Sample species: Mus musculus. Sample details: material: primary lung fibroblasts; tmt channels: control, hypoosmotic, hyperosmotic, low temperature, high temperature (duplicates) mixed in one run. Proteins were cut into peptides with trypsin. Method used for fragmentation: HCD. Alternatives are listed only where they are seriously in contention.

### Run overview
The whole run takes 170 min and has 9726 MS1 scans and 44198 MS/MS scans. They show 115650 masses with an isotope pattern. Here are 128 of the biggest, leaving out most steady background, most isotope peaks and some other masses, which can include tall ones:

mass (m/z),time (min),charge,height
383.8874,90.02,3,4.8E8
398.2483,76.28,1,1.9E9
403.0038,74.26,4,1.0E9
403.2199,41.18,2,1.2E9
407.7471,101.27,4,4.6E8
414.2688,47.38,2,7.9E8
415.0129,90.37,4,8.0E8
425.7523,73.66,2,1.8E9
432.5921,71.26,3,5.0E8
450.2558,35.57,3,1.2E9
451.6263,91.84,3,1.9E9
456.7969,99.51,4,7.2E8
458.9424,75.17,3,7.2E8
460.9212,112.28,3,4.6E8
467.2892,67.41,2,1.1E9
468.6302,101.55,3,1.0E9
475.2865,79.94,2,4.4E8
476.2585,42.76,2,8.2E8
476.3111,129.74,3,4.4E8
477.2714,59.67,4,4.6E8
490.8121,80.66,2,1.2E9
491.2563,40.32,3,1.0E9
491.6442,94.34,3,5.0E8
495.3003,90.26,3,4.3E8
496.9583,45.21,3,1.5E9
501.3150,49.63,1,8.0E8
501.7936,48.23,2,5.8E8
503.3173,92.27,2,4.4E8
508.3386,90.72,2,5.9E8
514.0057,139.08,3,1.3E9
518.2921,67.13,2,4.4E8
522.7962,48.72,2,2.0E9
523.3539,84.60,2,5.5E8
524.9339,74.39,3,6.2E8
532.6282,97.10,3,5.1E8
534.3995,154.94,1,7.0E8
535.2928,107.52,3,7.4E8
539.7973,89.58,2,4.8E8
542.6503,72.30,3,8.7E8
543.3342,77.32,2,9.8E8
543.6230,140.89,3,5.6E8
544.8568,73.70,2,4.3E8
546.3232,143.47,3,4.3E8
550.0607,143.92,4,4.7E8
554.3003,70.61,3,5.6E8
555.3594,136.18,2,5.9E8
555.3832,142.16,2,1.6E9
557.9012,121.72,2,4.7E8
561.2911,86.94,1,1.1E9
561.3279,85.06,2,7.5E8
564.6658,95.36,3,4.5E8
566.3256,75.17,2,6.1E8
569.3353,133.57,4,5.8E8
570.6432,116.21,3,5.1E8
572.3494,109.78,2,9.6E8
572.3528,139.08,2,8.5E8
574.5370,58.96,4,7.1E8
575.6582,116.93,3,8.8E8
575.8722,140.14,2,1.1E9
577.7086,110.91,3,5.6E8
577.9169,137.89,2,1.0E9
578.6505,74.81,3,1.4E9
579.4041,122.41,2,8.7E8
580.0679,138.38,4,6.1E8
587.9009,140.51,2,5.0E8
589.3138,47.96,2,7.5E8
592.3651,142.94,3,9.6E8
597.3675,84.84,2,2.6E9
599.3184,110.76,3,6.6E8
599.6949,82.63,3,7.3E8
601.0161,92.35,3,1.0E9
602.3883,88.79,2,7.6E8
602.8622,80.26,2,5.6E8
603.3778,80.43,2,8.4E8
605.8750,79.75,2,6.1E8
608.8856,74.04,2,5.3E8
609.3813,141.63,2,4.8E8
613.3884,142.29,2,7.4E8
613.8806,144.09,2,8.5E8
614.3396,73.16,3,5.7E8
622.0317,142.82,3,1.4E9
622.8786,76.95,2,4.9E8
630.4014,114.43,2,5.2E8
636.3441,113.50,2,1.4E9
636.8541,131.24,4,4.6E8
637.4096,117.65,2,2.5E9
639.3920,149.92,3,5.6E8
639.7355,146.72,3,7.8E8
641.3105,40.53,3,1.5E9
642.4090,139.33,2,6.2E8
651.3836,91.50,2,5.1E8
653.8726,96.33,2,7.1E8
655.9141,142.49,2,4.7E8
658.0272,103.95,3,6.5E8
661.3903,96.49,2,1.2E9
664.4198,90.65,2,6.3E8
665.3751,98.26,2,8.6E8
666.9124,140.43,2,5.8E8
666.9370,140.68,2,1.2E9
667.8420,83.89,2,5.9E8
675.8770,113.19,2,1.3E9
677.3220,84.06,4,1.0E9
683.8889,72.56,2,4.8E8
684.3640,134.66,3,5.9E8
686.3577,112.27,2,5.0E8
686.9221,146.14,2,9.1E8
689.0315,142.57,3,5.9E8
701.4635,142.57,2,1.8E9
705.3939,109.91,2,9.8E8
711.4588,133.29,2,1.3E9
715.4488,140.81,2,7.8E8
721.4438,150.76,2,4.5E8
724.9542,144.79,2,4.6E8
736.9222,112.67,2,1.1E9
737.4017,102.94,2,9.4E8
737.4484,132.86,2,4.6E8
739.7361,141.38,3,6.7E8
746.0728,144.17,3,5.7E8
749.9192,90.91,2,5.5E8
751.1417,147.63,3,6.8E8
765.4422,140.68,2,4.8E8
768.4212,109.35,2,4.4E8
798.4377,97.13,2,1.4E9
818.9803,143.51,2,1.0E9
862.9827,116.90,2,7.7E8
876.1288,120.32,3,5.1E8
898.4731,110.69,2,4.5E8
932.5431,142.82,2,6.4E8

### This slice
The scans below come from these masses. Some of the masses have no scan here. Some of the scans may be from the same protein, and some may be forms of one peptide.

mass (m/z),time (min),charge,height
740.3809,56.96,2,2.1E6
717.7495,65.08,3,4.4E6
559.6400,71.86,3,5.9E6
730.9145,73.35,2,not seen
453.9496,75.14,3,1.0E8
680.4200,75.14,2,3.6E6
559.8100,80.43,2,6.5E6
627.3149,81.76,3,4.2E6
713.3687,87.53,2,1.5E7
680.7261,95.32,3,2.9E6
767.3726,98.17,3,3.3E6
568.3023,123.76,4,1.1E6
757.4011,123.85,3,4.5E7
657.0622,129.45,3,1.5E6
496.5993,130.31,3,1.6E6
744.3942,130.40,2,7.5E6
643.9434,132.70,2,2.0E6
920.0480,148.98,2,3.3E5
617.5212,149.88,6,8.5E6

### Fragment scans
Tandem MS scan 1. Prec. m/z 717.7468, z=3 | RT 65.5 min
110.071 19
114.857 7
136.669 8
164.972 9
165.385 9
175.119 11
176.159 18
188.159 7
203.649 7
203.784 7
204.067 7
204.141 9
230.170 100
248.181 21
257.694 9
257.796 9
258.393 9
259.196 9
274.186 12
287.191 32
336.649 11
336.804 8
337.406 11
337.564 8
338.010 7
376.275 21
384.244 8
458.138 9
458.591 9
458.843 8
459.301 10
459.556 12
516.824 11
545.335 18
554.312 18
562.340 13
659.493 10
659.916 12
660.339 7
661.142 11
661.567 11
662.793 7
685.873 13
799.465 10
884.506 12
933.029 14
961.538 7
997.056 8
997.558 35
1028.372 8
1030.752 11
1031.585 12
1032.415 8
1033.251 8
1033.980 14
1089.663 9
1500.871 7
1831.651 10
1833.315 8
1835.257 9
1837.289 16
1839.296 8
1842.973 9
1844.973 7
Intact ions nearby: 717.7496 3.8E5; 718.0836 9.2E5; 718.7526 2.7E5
Fragment matches: 376.275 y1 +K[TMT6plex], 562.340 y3 +GE, 516.824 y5²⁺ +P[Oxidation]K[TMT6plex], 1089.663 y6 +G, 545.335 y6²⁺, 1500.871 y10, 799.465 y11²⁺ +P, 884.506 y13²⁺ +P[Oxidation]G, 933.029 y14²⁺ +P, 287.191 b1 +[TMT6plex]-G, 384.244 b2 +P, 554.312 b4 +P[Oxidation]G, 259.196 a1, 230.170 whole tag
Proposed peptide: [TMT6plex]-GPP[Oxidation]GPP[Oxidation]GLQGP[Oxidation]K[TMT6plex]GEK[TMT6plex]
Match probability: 70%
Also possible: none
Source protein: Collagen alpha-1(VIII) chain (Col8a1, Q00780), if the peptide is right

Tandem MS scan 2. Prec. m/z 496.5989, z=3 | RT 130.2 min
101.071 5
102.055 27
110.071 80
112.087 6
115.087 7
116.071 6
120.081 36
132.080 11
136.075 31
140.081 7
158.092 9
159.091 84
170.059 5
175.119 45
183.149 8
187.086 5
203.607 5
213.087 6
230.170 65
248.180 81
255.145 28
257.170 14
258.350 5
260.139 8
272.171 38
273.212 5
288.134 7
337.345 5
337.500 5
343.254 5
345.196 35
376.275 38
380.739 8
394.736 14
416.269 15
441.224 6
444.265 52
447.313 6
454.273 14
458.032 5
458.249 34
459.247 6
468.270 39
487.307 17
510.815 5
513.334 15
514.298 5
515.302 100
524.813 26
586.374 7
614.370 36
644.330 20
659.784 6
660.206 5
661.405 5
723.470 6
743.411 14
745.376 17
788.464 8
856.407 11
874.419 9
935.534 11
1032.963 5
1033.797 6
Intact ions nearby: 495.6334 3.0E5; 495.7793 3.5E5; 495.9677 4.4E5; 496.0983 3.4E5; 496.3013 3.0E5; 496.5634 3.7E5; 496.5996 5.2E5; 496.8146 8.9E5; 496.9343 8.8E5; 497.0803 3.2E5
Fragment matches: 175.119 y1 +R, 272.171 y2 +P, 458.249 y3 +W, 644.330 y4 +W, 745.376 y5 +T, 874.419 y6 +E, 345.196 b1 +[TMT6plex]-D, 444.265 b2 +V, 515.302 b3 +A, 614.370 b4 +V, 743.411 b5 +E, 158.092 y1-NH3, 255.145 y2-NH3, 441.224 y3-NH3, 856.407 y6-H2O, 416.269 a2, 487.307 a3, 586.374 a4, 260.139 internal TW-CO, 288.134 internal TW, 102.055 Imm-E, 112.087 Imm-R-NH3, 159.091 Imm-W, 230.170 whole tag
Proposed peptide: [TMT6plex]-DVAVETWWPR
Match probability: 99%
Also possible: none
Source protein: Beta-mannosidase (Manba, Q8K2I4)

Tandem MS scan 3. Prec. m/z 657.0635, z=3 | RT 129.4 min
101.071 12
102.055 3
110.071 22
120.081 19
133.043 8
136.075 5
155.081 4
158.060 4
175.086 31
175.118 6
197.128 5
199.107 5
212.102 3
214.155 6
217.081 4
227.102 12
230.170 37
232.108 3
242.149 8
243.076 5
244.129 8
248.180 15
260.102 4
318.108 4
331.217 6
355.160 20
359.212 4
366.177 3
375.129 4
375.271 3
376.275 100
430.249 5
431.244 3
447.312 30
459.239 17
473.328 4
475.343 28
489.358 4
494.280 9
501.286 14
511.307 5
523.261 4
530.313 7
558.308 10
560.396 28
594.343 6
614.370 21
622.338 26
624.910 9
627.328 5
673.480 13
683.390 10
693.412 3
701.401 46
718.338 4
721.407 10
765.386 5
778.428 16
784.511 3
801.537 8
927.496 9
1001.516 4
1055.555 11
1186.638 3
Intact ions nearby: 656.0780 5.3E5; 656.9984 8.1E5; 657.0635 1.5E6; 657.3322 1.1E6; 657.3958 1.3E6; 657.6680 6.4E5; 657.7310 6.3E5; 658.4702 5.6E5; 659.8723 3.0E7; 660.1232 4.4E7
Fragment matches: 376.275 y1 +K[TMT6plex], 447.312 y2 +A, 560.396 y3 +L, 673.480 y4 +I, 801.537 y5 +Q, 359.212 b1 +[TMT6plex]-E, 430.249 b2 +A, 501.286 b3 +A, 614.370 b4 +L, 701.401 b5 +S, 927.496 b7 +PE, 1055.555 b8 +Q, 784.511 y5-NH3, 683.390 b5-H2O, 331.217 a1, 199.107 internal PE-CO, 214.155 internal QI-CO, 227.102 internal PE, 242.149 internal QI, 355.160 internal PEQ, 101.071 Imm-Q, 102.055 Imm-E, 230.170 whole tag
Proposed peptide: [TMT6plex]-EAALSPEQIQILAK[TMT6plex]
Match probability: 99%
Also possible: none
Source protein: Transcription regulator protein BACH1 (Bach1, P97302)
Another precursor seems to contribute: [TMT6plex]-DNVC[Carbamidomethyl]SPGGATIHALHVLESGGFR (4+, m/z 656.58): 175.118 y1, 459.239 b2, 523.261 y5, 558.308 b3, 718.338 b4, 765.386 y7, 1001.516 y9

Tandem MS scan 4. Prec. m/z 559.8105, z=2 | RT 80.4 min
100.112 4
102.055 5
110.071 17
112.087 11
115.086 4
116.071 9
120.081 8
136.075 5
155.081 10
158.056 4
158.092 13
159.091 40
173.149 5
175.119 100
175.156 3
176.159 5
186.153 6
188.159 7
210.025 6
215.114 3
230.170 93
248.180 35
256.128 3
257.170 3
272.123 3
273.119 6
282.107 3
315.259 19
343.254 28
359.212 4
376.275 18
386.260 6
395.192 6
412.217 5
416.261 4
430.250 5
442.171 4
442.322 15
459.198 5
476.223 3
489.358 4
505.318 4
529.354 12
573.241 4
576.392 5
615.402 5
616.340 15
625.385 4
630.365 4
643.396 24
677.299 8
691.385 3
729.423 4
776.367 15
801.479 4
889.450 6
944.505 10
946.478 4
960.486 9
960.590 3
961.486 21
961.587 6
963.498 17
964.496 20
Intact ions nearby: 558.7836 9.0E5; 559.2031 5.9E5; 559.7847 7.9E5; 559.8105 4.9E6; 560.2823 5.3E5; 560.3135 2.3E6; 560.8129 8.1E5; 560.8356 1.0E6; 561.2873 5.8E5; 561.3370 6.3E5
Fragment matches: 175.119 y1 +R, 476.223 y3 +WD, 677.299 y5 +SN, 776.367 y6 +V, 343.254 b1 +[TMT6plex]-I, 442.322 b2 +V, 529.354 b3 +S, 643.396 b4 +N, 944.505 b6 +WD, 158.092 y1-NH3, 273.119 y2-NH3, 459.198 y3-NH3, 573.241 y4-NH3, 625.385 b4-H2O, 315.259 a1, 615.402 a4, 112.087 Imm-R-NH3, 159.091 Imm-W, 230.170 whole tag
Proposed peptide: [TMT6plex]-IVSNWDR
Match probability: 98%
Also possible: none
Source protein: Cell death regulator Aven (Aven, Q9D9K3)

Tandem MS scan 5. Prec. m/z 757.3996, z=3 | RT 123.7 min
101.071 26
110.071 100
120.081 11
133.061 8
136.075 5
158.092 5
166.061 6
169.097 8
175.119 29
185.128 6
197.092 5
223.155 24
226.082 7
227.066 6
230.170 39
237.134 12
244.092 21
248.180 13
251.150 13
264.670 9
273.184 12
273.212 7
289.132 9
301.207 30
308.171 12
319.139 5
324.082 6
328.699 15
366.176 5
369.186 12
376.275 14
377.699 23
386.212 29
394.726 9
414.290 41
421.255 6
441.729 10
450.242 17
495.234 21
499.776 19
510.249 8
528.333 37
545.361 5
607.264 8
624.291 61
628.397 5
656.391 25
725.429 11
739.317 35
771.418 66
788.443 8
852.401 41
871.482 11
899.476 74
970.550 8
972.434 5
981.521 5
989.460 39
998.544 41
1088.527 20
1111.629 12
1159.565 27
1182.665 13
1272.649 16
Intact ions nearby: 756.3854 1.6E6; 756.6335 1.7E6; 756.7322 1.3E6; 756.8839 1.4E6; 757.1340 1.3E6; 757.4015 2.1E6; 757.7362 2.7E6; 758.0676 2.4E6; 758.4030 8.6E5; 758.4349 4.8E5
Fragment matches: 175.119 y1 +R, 510.249 y4 +GFM, 624.291 y5 +N, 739.317 y6 +D, 852.401 y7 +I, 989.460 y8 +H, 495.234 y8²⁺, 1088.527 y9 +V, 1159.565 y10 +A, 1272.649 y11 +I, 301.207 b1 +[TMT6plex]-A, 414.290 b2 +L, 528.333 b3 +N, 656.391 b4 +Q, 771.418 b5 +D, 899.476 b6 +Q, 998.544 b7 +V, 1111.629 b8 +I, 1182.665 b9 +A, 158.092 y1-NH3, 289.132 y2-NH3, 607.264 y5-NH3, 972.434 y8-NH3, 981.521 b7-NH3, 273.212 a1, 628.397 a4, 871.482 a6, 970.550 a7, 185.128 internal IA, 223.155 internal HI-CO, 237.134 internal VH, 244.092 internal QD, 251.150 internal HI, 308.171 internal AVH, 319.139 internal NGF, 366.176 internal HID, 421.255 internal IAVH, 101.071 Imm-Q, 110.071 Imm-H, 120.081 Imm-F, 230.170 whole tag
Proposed peptide: [TMT6plex]-ALNQDQVIAVHIDNGFMR
Match probability: 99%
Also possible: none
Source protein: GMP synthase [glutamine-hydrolyzing] (Gmps, Q3THK7)

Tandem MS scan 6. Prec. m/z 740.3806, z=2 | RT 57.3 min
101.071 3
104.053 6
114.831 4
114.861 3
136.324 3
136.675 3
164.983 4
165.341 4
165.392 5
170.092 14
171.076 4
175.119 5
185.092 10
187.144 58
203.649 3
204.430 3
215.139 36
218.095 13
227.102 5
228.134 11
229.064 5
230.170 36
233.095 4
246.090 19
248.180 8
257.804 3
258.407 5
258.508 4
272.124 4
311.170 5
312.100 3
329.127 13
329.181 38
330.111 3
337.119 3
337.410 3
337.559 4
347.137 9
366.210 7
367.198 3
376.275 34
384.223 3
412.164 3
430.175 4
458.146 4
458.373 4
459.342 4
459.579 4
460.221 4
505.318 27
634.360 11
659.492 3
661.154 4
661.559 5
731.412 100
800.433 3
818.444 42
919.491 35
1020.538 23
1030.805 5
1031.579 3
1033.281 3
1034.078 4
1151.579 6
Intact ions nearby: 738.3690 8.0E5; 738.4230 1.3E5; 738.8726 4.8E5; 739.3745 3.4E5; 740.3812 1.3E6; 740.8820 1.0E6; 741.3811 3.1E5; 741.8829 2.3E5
Fragment matches: 376.275 y1 +K[TMT6plex], 505.318 y2 +E, 634.360 y3 +E, 731.412 y4 +P, 818.444 y5 +S, 919.491 y6 +T, 1020.538 y7 +T, 1151.579 y8 +M, 215.139 b2 +TL, 329.181 b3 +N, 460.221 b4 +M, 800.433 y5-H2O, 311.170 b3-H2O, 187.144 a2, 185.092 internal SP, 218.095 internal NM-CO, 227.102 internal PE, 228.134 internal LN, 233.095 internal MT, 246.090 internal NM, 329.127 internal NMT-H2O, 347.137 internal NMT, 104.053 Imm-M, 230.170 whole tag
Proposed peptide: TLNMTTSPEEK[TMT6plex]
Match probability: 99%
Also possible: none
Source protein: GMP synthase [glutamine-hydrolyzing] (Gmps, Q3THK7)

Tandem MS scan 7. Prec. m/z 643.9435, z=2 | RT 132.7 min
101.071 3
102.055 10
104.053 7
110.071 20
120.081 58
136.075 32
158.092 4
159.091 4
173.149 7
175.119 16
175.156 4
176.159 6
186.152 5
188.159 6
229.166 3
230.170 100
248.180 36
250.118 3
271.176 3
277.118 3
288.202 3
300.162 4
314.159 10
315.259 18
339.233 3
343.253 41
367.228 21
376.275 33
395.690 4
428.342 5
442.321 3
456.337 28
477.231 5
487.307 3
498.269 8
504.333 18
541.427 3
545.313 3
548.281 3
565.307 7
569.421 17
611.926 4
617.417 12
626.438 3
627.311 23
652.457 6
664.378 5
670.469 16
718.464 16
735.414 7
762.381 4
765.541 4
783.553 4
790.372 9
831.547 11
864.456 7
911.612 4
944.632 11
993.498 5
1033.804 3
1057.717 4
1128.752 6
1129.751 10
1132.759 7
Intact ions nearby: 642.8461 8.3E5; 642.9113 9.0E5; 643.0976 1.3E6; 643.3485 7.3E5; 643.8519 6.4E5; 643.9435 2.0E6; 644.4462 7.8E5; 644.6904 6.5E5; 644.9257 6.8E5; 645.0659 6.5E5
Fragment matches: 376.275 y1 +K[TMT6plex], 504.333 y2 +Q, 617.417 y3 +I, 718.464 y4 +T, 831.547 y5 +L, 944.632 y6 +L, 343.253 b1 +[TMT6plex]-L, 456.337 b2 +L, 569.421 b3 +L, 670.469 b4 +T, 783.553 b5 +I, 911.612 b6 +Q, 487.307 y2-NH3, 652.457 b4-H2O, 765.541 b5-H2O, 315.259 a1, 428.342 a2, 541.427 a3, 101.071 Imm-Q, 230.170 whole tag
Proposed peptide: [TMT6plex]-LLLTIQK[TMT6plex]
Match probability: 99%
Also possible: none
Source protein: Histone-lysine N-methyltransferase 2D (Kmt2d, Q6PDK2)

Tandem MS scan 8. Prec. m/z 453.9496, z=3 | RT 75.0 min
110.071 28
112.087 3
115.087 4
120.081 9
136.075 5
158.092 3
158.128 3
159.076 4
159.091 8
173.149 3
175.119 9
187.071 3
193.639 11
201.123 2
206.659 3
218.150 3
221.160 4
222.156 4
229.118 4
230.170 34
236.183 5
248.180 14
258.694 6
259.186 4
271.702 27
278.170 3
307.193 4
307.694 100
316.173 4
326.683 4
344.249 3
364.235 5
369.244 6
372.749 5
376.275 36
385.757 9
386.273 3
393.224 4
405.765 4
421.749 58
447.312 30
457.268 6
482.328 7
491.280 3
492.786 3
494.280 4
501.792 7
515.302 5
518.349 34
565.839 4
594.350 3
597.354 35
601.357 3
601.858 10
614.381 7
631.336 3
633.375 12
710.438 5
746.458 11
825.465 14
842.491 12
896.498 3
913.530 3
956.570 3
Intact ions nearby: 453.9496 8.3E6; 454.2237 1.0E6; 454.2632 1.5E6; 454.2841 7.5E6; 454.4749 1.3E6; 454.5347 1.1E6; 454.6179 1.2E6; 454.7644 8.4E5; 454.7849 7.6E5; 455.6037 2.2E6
Fragment matches: 376.275 y1 +K[TMT6plex], 447.312 y2 +A, 518.349 y3 +A, 633.375 y4 +D, 746.458 y5 +L, 386.273 b1 +[TMT6plex]-R, 193.639 b1²⁺, 614.381 b3 +LD, 307.694 b3²⁺, 364.235 b4²⁺ +L, 842.491 b5 +D, 421.749 b5²⁺, 913.530 b6 +A, 457.268 b6²⁺, 492.786 b7²⁺ +A, 482.328 b2-NH3, 597.354 b3-NH3, 710.438 b4-NH3, 825.465 b5-NH3, 896.498 b6-NH3, 159.076 internal DA-CO, 187.071 internal DA, 201.123 internal LD-CO, 229.118 internal LD, 112.087 Imm-R-NH3, 230.170 whole tag
Proposed peptide: [TMT6plex]-RLDLDAAK[TMT6plex]
Match probability: 99%
Also possible: none
Source protein: Endophilin-B1 (Sh3glb1, Q9JK48)

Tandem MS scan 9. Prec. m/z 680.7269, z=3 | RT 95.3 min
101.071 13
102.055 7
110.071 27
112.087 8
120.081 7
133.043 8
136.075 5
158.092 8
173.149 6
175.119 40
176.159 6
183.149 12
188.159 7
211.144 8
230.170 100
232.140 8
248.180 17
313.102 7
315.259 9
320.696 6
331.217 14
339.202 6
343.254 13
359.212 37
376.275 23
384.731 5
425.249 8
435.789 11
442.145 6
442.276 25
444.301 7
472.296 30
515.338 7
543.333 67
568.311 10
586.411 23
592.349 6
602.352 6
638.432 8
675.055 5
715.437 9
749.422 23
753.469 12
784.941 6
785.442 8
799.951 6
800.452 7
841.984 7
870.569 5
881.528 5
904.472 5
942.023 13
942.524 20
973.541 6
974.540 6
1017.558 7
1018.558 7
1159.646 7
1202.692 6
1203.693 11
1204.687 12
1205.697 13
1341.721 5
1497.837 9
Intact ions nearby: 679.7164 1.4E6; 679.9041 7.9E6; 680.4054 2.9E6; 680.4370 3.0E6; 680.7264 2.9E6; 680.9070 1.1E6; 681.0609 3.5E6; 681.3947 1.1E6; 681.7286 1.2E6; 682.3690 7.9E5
Fragment matches: 175.119 y1 +R, 232.140 y2 +G, 442.276 y4 +PL, 870.569 y6 +AK[TMT6plex], 435.789 y6²⁺, 1159.646 y8 +C[Carbamidomethyl]E, 1497.837 y11 +PLQ, 749.422 y11²⁺, 784.941 y12²⁺ +A, 359.212 b1 +[TMT6plex]-E, 472.296 b2 +L, 543.333 b3 +A, 753.469 b5 +PL, 881.528 b6 +Q, 799.951 b10²⁺, 158.092 y1-NH3, 425.249 y4-NH3, 331.217 a1, 444.301 a2, 515.338 a3, 675.055 p-NH3³⁺, 183.149 internal PL-CO, 211.144 internal PL, 339.202 internal PLQ, 101.071 Imm-Q, 102.055 Imm-E, 112.087 Imm-R-NH3, 133.043 Imm-C(cam), 230.170 whole tag, 785.442 y12²⁺ isotope, 800.452 b10²⁺ isotope
Proposed peptide: [TMT6plex]-ELAPLQC[Carbamidomethyl]EAK[TMT6plex]PLGR
Match probability: 99%
Also possible: none
Source protein: Histone-lysine N-methyltransferase 2D (Kmt2d, Q6PDK2)

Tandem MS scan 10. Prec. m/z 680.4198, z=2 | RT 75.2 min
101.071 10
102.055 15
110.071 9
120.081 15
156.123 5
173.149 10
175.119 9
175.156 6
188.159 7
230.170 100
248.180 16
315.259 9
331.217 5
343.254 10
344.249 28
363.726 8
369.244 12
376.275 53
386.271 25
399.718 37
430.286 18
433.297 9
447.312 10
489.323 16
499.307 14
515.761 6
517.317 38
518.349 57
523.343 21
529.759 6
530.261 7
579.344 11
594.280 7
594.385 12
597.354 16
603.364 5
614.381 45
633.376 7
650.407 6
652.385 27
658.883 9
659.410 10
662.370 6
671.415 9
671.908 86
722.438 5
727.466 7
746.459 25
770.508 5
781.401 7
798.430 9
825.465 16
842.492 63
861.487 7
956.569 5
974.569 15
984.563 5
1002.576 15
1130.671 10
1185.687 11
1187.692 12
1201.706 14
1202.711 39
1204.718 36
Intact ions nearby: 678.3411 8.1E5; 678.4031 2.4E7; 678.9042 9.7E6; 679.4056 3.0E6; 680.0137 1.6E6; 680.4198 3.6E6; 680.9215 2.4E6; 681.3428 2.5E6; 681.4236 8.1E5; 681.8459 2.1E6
The same neutral mass as scan 8, in a different charge state and at about the same time. The peaks in common include that scan's b1, b3, b5, y1, y2, y3, y4 and y5.
Fragment matches: 376.275 y1 +K[TMT6plex], 447.312 y2 +A, 518.349 y3 +A, 633.376 y4 +D, 746.459 y5 +L, 861.487 y6 +D, 974.569 y7 +L, 386.271 b1 +[TMT6plex]-R, 614.381 b3 +LD, 727.466 b4 +L, 842.492 b5 +D, 984.563 b7 +AA, 430.286 y2-NH3, 956.569 y7-H2O, 597.354 b3-NH3, 825.465 b5-NH3, 671.415 p-H2O²⁺, 671.908 p-NH3²⁺, 230.170 whole tag
Proposed peptide: [TMT6plex]-RLDLDAAK[TMT6plex]
Match probability: 99%
Also possible: none
Source protein: Endophilin-B1 (Sh3glb1, Q9JK48)

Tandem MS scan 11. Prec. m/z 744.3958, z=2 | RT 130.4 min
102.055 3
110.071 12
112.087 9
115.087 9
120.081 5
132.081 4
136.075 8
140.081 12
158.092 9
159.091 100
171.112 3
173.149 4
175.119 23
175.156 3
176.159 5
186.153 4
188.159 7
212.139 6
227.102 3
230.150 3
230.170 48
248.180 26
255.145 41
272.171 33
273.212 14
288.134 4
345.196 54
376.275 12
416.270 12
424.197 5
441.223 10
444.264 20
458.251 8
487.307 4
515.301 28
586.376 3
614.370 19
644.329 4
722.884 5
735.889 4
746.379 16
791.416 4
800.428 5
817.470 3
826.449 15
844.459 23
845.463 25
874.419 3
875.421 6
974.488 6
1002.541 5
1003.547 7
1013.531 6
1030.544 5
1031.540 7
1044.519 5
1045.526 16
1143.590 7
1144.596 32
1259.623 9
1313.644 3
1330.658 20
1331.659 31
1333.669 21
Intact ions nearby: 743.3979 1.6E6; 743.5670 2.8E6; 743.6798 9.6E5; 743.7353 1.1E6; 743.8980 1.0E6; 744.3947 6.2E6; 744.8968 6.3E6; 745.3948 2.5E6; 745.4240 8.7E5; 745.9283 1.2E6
Same neutral mass as scan 2, in a different charge state and at about the same time. Recurring here: that scan's b2, b3, b4, y1, y2, y3, y4 and y6.
Fragment matches: 175.119 y1 +R, 272.171 y2 +P, 458.251 y3 +W, 644.329 y4 +W, 874.419 y6 +ET, 1044.519 y8 +AV, 1143.590 y9 +V, 345.196 b1 +[TMT6plex]-D, 444.264 b2 +V, 515.301 b3 +A, 614.370 b4 +V, 844.459 b6 +ET, 1030.544 b7 +W, 158.092 y1-NH3, 255.145 y2-NH3, 441.223 y3-NH3, 826.449 b6-H2O, 416.270 a2, 487.307 a3, 586.376 a4, 1002.541 a7, 171.112 internal VA, 288.134 internal TW, 102.055 Imm-E, 112.087 Imm-R-NH3, 159.091 Imm-W, 230.170 whole tag, 845.463 b6 isotope
Proposed peptide: [TMT6plex]-DVAVETWWPR
Match probability: 99%
Also possible: none
Source protein: Beta-mannosidase (Manba, Q8K2I4)

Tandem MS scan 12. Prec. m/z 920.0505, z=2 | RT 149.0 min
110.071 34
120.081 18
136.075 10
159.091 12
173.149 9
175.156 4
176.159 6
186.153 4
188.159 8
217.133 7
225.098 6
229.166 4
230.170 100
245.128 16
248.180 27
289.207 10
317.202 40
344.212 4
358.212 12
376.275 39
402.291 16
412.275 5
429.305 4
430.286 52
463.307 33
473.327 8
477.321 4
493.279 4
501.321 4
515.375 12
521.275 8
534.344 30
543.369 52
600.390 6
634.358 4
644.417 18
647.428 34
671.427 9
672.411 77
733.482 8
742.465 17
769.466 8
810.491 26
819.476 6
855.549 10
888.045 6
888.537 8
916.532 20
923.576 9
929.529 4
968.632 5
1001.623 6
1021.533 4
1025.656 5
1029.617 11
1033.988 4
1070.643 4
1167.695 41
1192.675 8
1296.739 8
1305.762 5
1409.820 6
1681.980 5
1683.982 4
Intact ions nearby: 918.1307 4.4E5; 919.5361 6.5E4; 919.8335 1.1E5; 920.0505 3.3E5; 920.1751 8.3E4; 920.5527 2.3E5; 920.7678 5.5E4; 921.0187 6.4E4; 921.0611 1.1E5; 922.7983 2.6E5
Fragment matches: 376.275 y1 +K[TMT6plex], 463.307 y2 +S, 534.344 y3 +A, 647.428 y4 +L, 810.491 y5 +Y, 923.576 y6 +I, 1070.643 y7 +F, 1167.695 y8 +P, 1296.739 y9 +E, 1409.820 y10 +L, 317.202 b1 +[TMT6plex]-S, 430.286 b2 +L, 543.369 b3 +L, 672.411 b4 +E, 769.466 b5 +P, 916.532 b6 +F, 1029.617 b7 +I, 1192.675 b8 +Y, 1305.762 b9 +L, 412.275 b2-H2O, 289.207 a1, 402.291 a2, 515.375 a3, 644.417 a4, 888.537 a6, 1001.623 a7, 217.133 internal PF-CO, 245.128 internal PF, 358.212 internal PFI, 521.275 internal PFIY, 634.358 internal PFIYL, 120.081 Imm-F, 136.075 Imm-Y, 230.170 whole tag
Proposed peptide: [TMT6plex]-SLLEPFIYLASK[TMT6plex]
Match probability: 99%
Also possible: none
Source protein: NF-kappa-B inhibitor-interacting Ras-like protein 2 (Nkiras2, Q9CR56)

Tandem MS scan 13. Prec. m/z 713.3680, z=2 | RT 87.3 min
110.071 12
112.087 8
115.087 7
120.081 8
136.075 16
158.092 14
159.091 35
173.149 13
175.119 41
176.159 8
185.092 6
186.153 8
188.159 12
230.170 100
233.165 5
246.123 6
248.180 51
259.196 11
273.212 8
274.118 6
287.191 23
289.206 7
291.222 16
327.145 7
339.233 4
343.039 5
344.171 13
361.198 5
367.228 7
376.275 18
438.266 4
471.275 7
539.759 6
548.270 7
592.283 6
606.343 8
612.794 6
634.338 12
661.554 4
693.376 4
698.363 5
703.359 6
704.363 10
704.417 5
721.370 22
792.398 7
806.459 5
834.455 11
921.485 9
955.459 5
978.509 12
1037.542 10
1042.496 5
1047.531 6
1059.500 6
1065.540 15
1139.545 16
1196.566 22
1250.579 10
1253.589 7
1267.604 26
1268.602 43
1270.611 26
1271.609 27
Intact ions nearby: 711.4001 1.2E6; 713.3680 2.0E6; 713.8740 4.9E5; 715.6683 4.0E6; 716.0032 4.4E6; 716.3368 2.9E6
Fragment matches: 175.119 y1 +R, 361.198 y2 +W, 592.283 y5 +SGS, 792.398 y7 +SL, 955.459 y8 +Y, 1042.496 y9 +S, 1139.545 y10 +P, 287.191 b1 +[TMT6plex]-G, 471.275 b3 +PS, 634.338 b4 +Y, 721.370 b5 +S, 834.455 b6 +L, 921.485 b7 +S, 978.509 b8 +G, 1065.540 b9 +S, 158.092 y1-NH3, 344.171 y2-NH3, 703.359 b5-H2O, 1047.531 b9-H2O, 259.196 a1, 606.343 a4, 693.376 a5, 806.459 a6, 1037.542 a9, 704.363 p-H2O²⁺, 548.270 internal PSYSL, 112.087 Imm-R-NH3, 136.075 Imm-Y, 159.091 Imm-W, 230.170 whole tag
Proposed peptide: [TMT6plex]-GPSYSLSGSWR
Match probability: 99%
Also possible: none
Source protein: Beta-mannosidase (Manba, Q8K2I4)

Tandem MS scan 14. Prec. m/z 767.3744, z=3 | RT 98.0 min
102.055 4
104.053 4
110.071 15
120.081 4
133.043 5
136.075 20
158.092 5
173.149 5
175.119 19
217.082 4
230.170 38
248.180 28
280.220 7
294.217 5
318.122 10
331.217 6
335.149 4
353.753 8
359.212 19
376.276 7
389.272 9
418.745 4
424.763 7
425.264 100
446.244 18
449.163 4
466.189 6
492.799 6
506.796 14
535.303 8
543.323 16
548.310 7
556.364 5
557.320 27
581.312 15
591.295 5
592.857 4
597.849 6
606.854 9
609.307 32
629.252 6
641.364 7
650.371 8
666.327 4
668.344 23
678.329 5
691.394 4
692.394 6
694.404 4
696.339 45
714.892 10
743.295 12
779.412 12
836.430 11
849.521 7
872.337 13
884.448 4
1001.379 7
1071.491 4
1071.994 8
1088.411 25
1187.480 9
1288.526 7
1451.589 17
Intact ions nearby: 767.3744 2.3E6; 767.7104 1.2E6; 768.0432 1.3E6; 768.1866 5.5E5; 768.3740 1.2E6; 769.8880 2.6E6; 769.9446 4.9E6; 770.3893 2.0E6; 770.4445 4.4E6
Fragment matches: 175.119 y1 +R, 335.149 y2 +C[Carbamidomethyl], 466.189 y3 +M, 629.252 y4 +Y, 743.295 y5 +N, 872.337 y6 +E, 1001.379 y7 +E, 1088.411 y8 +S, 1187.480 y9 +V, 1288.526 y10 +T, 1451.589 y11 +Y, 294.217 b1²⁺ +[TMT6plex]-K[TMT6plex], 849.521 b3 +FD, 425.264 b3²⁺, 506.796 b4²⁺ +Y, 557.320 b5²⁺ +T, 606.854 b6²⁺ +V, 650.371 b7²⁺ +S, 714.892 b8²⁺ +E, 779.412 b9²⁺ +E, 836.430 b10²⁺ +N, 158.092 y1-NH3, 318.122 y2-NH3, 449.163 y3-NH3, 548.310 b5-H2O²⁺, 597.849 b6-H2O²⁺, 641.364 b7-H2O²⁺, 217.082 internal SE, 102.055 Imm-E, 104.053 Imm-M, 120.081 Imm-F, 133.043 Imm-C(cam), 136.075 Imm-Y, 230.170 whole tag
Proposed peptide: [TMT6plex]-K[TMT6plex]FDYTVSEENYMC[Carbamidomethyl]R
Match probability: 99%
Also possible: none
Source protein: Glucosamine 6-phosphate N-acetyltransferase (Gnpnat1, Q9JK38)

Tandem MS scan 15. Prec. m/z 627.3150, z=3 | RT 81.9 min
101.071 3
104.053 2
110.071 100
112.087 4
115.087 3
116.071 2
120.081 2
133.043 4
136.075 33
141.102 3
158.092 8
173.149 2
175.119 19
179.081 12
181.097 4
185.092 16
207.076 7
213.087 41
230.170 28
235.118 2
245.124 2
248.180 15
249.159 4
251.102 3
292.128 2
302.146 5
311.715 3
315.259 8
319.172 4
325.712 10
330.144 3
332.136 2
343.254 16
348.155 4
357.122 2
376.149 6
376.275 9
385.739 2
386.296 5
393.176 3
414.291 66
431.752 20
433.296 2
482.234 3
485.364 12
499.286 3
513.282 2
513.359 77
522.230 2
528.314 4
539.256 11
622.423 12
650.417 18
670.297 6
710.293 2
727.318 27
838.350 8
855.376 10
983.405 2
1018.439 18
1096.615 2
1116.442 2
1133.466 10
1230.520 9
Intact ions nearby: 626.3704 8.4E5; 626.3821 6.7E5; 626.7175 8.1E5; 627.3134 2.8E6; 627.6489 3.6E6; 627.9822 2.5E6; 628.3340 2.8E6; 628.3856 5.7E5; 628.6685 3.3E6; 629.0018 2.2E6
Fragment matches: 175.119 y1 +R, 319.172 y3 +GS, 482.234 y4 +Y, 539.256 y5 +G, 670.297 y6 +M, 727.318 y7 +G, 855.376 y8 +Q, 1018.439 y9 +Y, 1133.466 y10 +D, 1230.520 y11 +P, 343.254 b1 +[TMT6plex]-I, 414.291 b2 +A, 513.359 b3 +V, 650.417 b4 +H, 325.712 b4²⁺, 431.752 b6²⁺ +PD, 513.282 b7²⁺ +Y, 158.092 y1-NH3, 245.124 y2-NH3, 302.146 y3-NH3, 522.230 y5-NH3, 710.293 y7-NH3, 838.350 y8-NH3, 1116.442 y10-NH3, 315.259 a1, 386.296 a2, 485.364 a3, 622.423 a4, 185.092 internal PD-CO, 213.087 internal PD, 235.118 internal HP, 292.128 internal YQ, 376.149 internal PDY, 101.071 Imm-Q, 104.053 Imm-M, 110.071 Imm-H, 112.087 Imm-R-NH3, 136.075 Imm-Y, 230.170 whole tag
Proposed peptide: [TMT6plex]-IAVHPDYQGMGYGSR
Match probability: 99%
Also possible: none
Source protein: RNA cytidine acetyltransferase (Nat10, Q8K224)

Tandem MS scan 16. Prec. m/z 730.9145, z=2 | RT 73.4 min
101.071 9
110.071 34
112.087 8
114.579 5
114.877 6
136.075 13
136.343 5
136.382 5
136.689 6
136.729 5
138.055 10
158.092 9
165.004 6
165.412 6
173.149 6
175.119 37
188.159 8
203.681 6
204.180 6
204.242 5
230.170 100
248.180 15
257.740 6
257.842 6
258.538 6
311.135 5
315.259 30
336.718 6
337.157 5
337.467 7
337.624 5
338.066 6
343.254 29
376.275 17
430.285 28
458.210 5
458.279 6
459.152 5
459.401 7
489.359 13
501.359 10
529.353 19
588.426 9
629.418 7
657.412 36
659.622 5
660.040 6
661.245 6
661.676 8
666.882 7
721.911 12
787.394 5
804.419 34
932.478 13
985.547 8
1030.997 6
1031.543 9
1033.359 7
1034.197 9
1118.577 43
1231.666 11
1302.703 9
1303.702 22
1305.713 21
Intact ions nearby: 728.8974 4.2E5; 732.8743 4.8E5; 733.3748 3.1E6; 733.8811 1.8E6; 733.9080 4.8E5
Fragment matches: 175.119 y1 +R, 804.419 y8, 932.478 y9 +Q, 1031.543 y10 +V, 1118.577 y11 +S, 343.254 b1 +[TMT6plex]-I, 430.285 b2 +S, 529.353 b3 +V, 657.412 b4 +Q, 985.547 b8, 158.092 y1-NH3, 787.394 y8-NH3, 315.259 a1, 501.359 a3, 629.418 a4, 721.911 p-H2O²⁺, 101.071 Imm-Q, 112.087 Imm-R-NH3, 230.170 whole tag
Proposed peptide: [TMT6plex]-ISVQPSGSLSTR
Match probability: 99%
Also possible: none
Source protein: E3 ubiquitin-protein ligase MARCHF7 (Marchf7, Q9WV66)

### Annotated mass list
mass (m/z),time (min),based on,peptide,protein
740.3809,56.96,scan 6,TLNMTTSPEEK[TMT6plex],Gmps
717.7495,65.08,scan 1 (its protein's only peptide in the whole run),[TMT6plex]-GPP[Oxidation]GPP[Oxidation]GLQGP[Oxidation]K[TMT6plex]GEK[TMT6plex] (uncertain),"Col8a1, if the peptide is right (rests on one peptide)"
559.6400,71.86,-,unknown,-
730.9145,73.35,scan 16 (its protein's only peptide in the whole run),[TMT6plex]-ISVQPSGSLSTR,Marchf7 (rests on one peptide)
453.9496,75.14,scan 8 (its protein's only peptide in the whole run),[TMT6plex]-RLDLDAAK[TMT6plex],Sh3glb1 (rests on one peptide)
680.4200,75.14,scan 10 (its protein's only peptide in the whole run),[TMT6plex]-RLDLDAAK[TMT6plex],Sh3glb1 (rests on one peptide)
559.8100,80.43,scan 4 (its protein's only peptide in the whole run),[TMT6plex]-IVSNWDR,Aven (rests on one peptide)
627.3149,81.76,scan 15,[TMT6plex]-IAVHPDYQGMGYGSR,Nat10
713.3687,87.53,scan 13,[TMT6plex]-GPSYSLSGSWR,Manba
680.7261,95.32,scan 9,[TMT6plex]-ELAPLQC[Carbamidomethyl]EAK[TMT6plex]PLGR,Kmt2d
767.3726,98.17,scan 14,[TMT6plex]-K[TMT6plex]FDYTVSEENYMC[Carbamidomethyl]R,Gnpnat1
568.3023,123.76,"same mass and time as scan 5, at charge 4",[TMT6plex]-ALNQDQVIAVHIDNGFMR,Gmps
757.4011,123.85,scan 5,[TMT6plex]-ALNQDQVIAVHIDNGFMR,Gmps
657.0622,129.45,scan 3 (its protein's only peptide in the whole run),[TMT6plex]-EAALSPEQIQILAK[TMT6plex],Bach1 (rests on one peptide)
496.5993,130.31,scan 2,[TMT6plex]-DVAVETWWPR,Manba
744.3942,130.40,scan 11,[TMT6plex]-DVAVETWWPR,Manba
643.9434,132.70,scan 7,[TMT6plex]-LLLTIQK[TMT6plex],Kmt2d
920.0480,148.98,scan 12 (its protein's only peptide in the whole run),[TMT6plex]-SLLEPFIYLASK[TMT6plex],Nkiras2 (rests on one peptide)
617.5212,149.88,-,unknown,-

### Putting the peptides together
- Scans 2, 11 and 13: 2 peptides of Beta-mannosidase (Manba, Q8K2I4). These scans cover residues 20-30 and 284-293 of its 879 residues.
- Scans 5 and 6: 2 peptides of GMP synthase [glutamine-hydrolyzing] (Gmps, Q3THK7). These scans cover residues 259-276 and 326-336 of its 693 residues.
- Scans 7 and 9: 2 peptides of Histone-lysine N-methyltransferase 2D (Kmt2d, Q6PDK2). These scans cover residues 408-421 and 5043-5049 of its 5588 residues.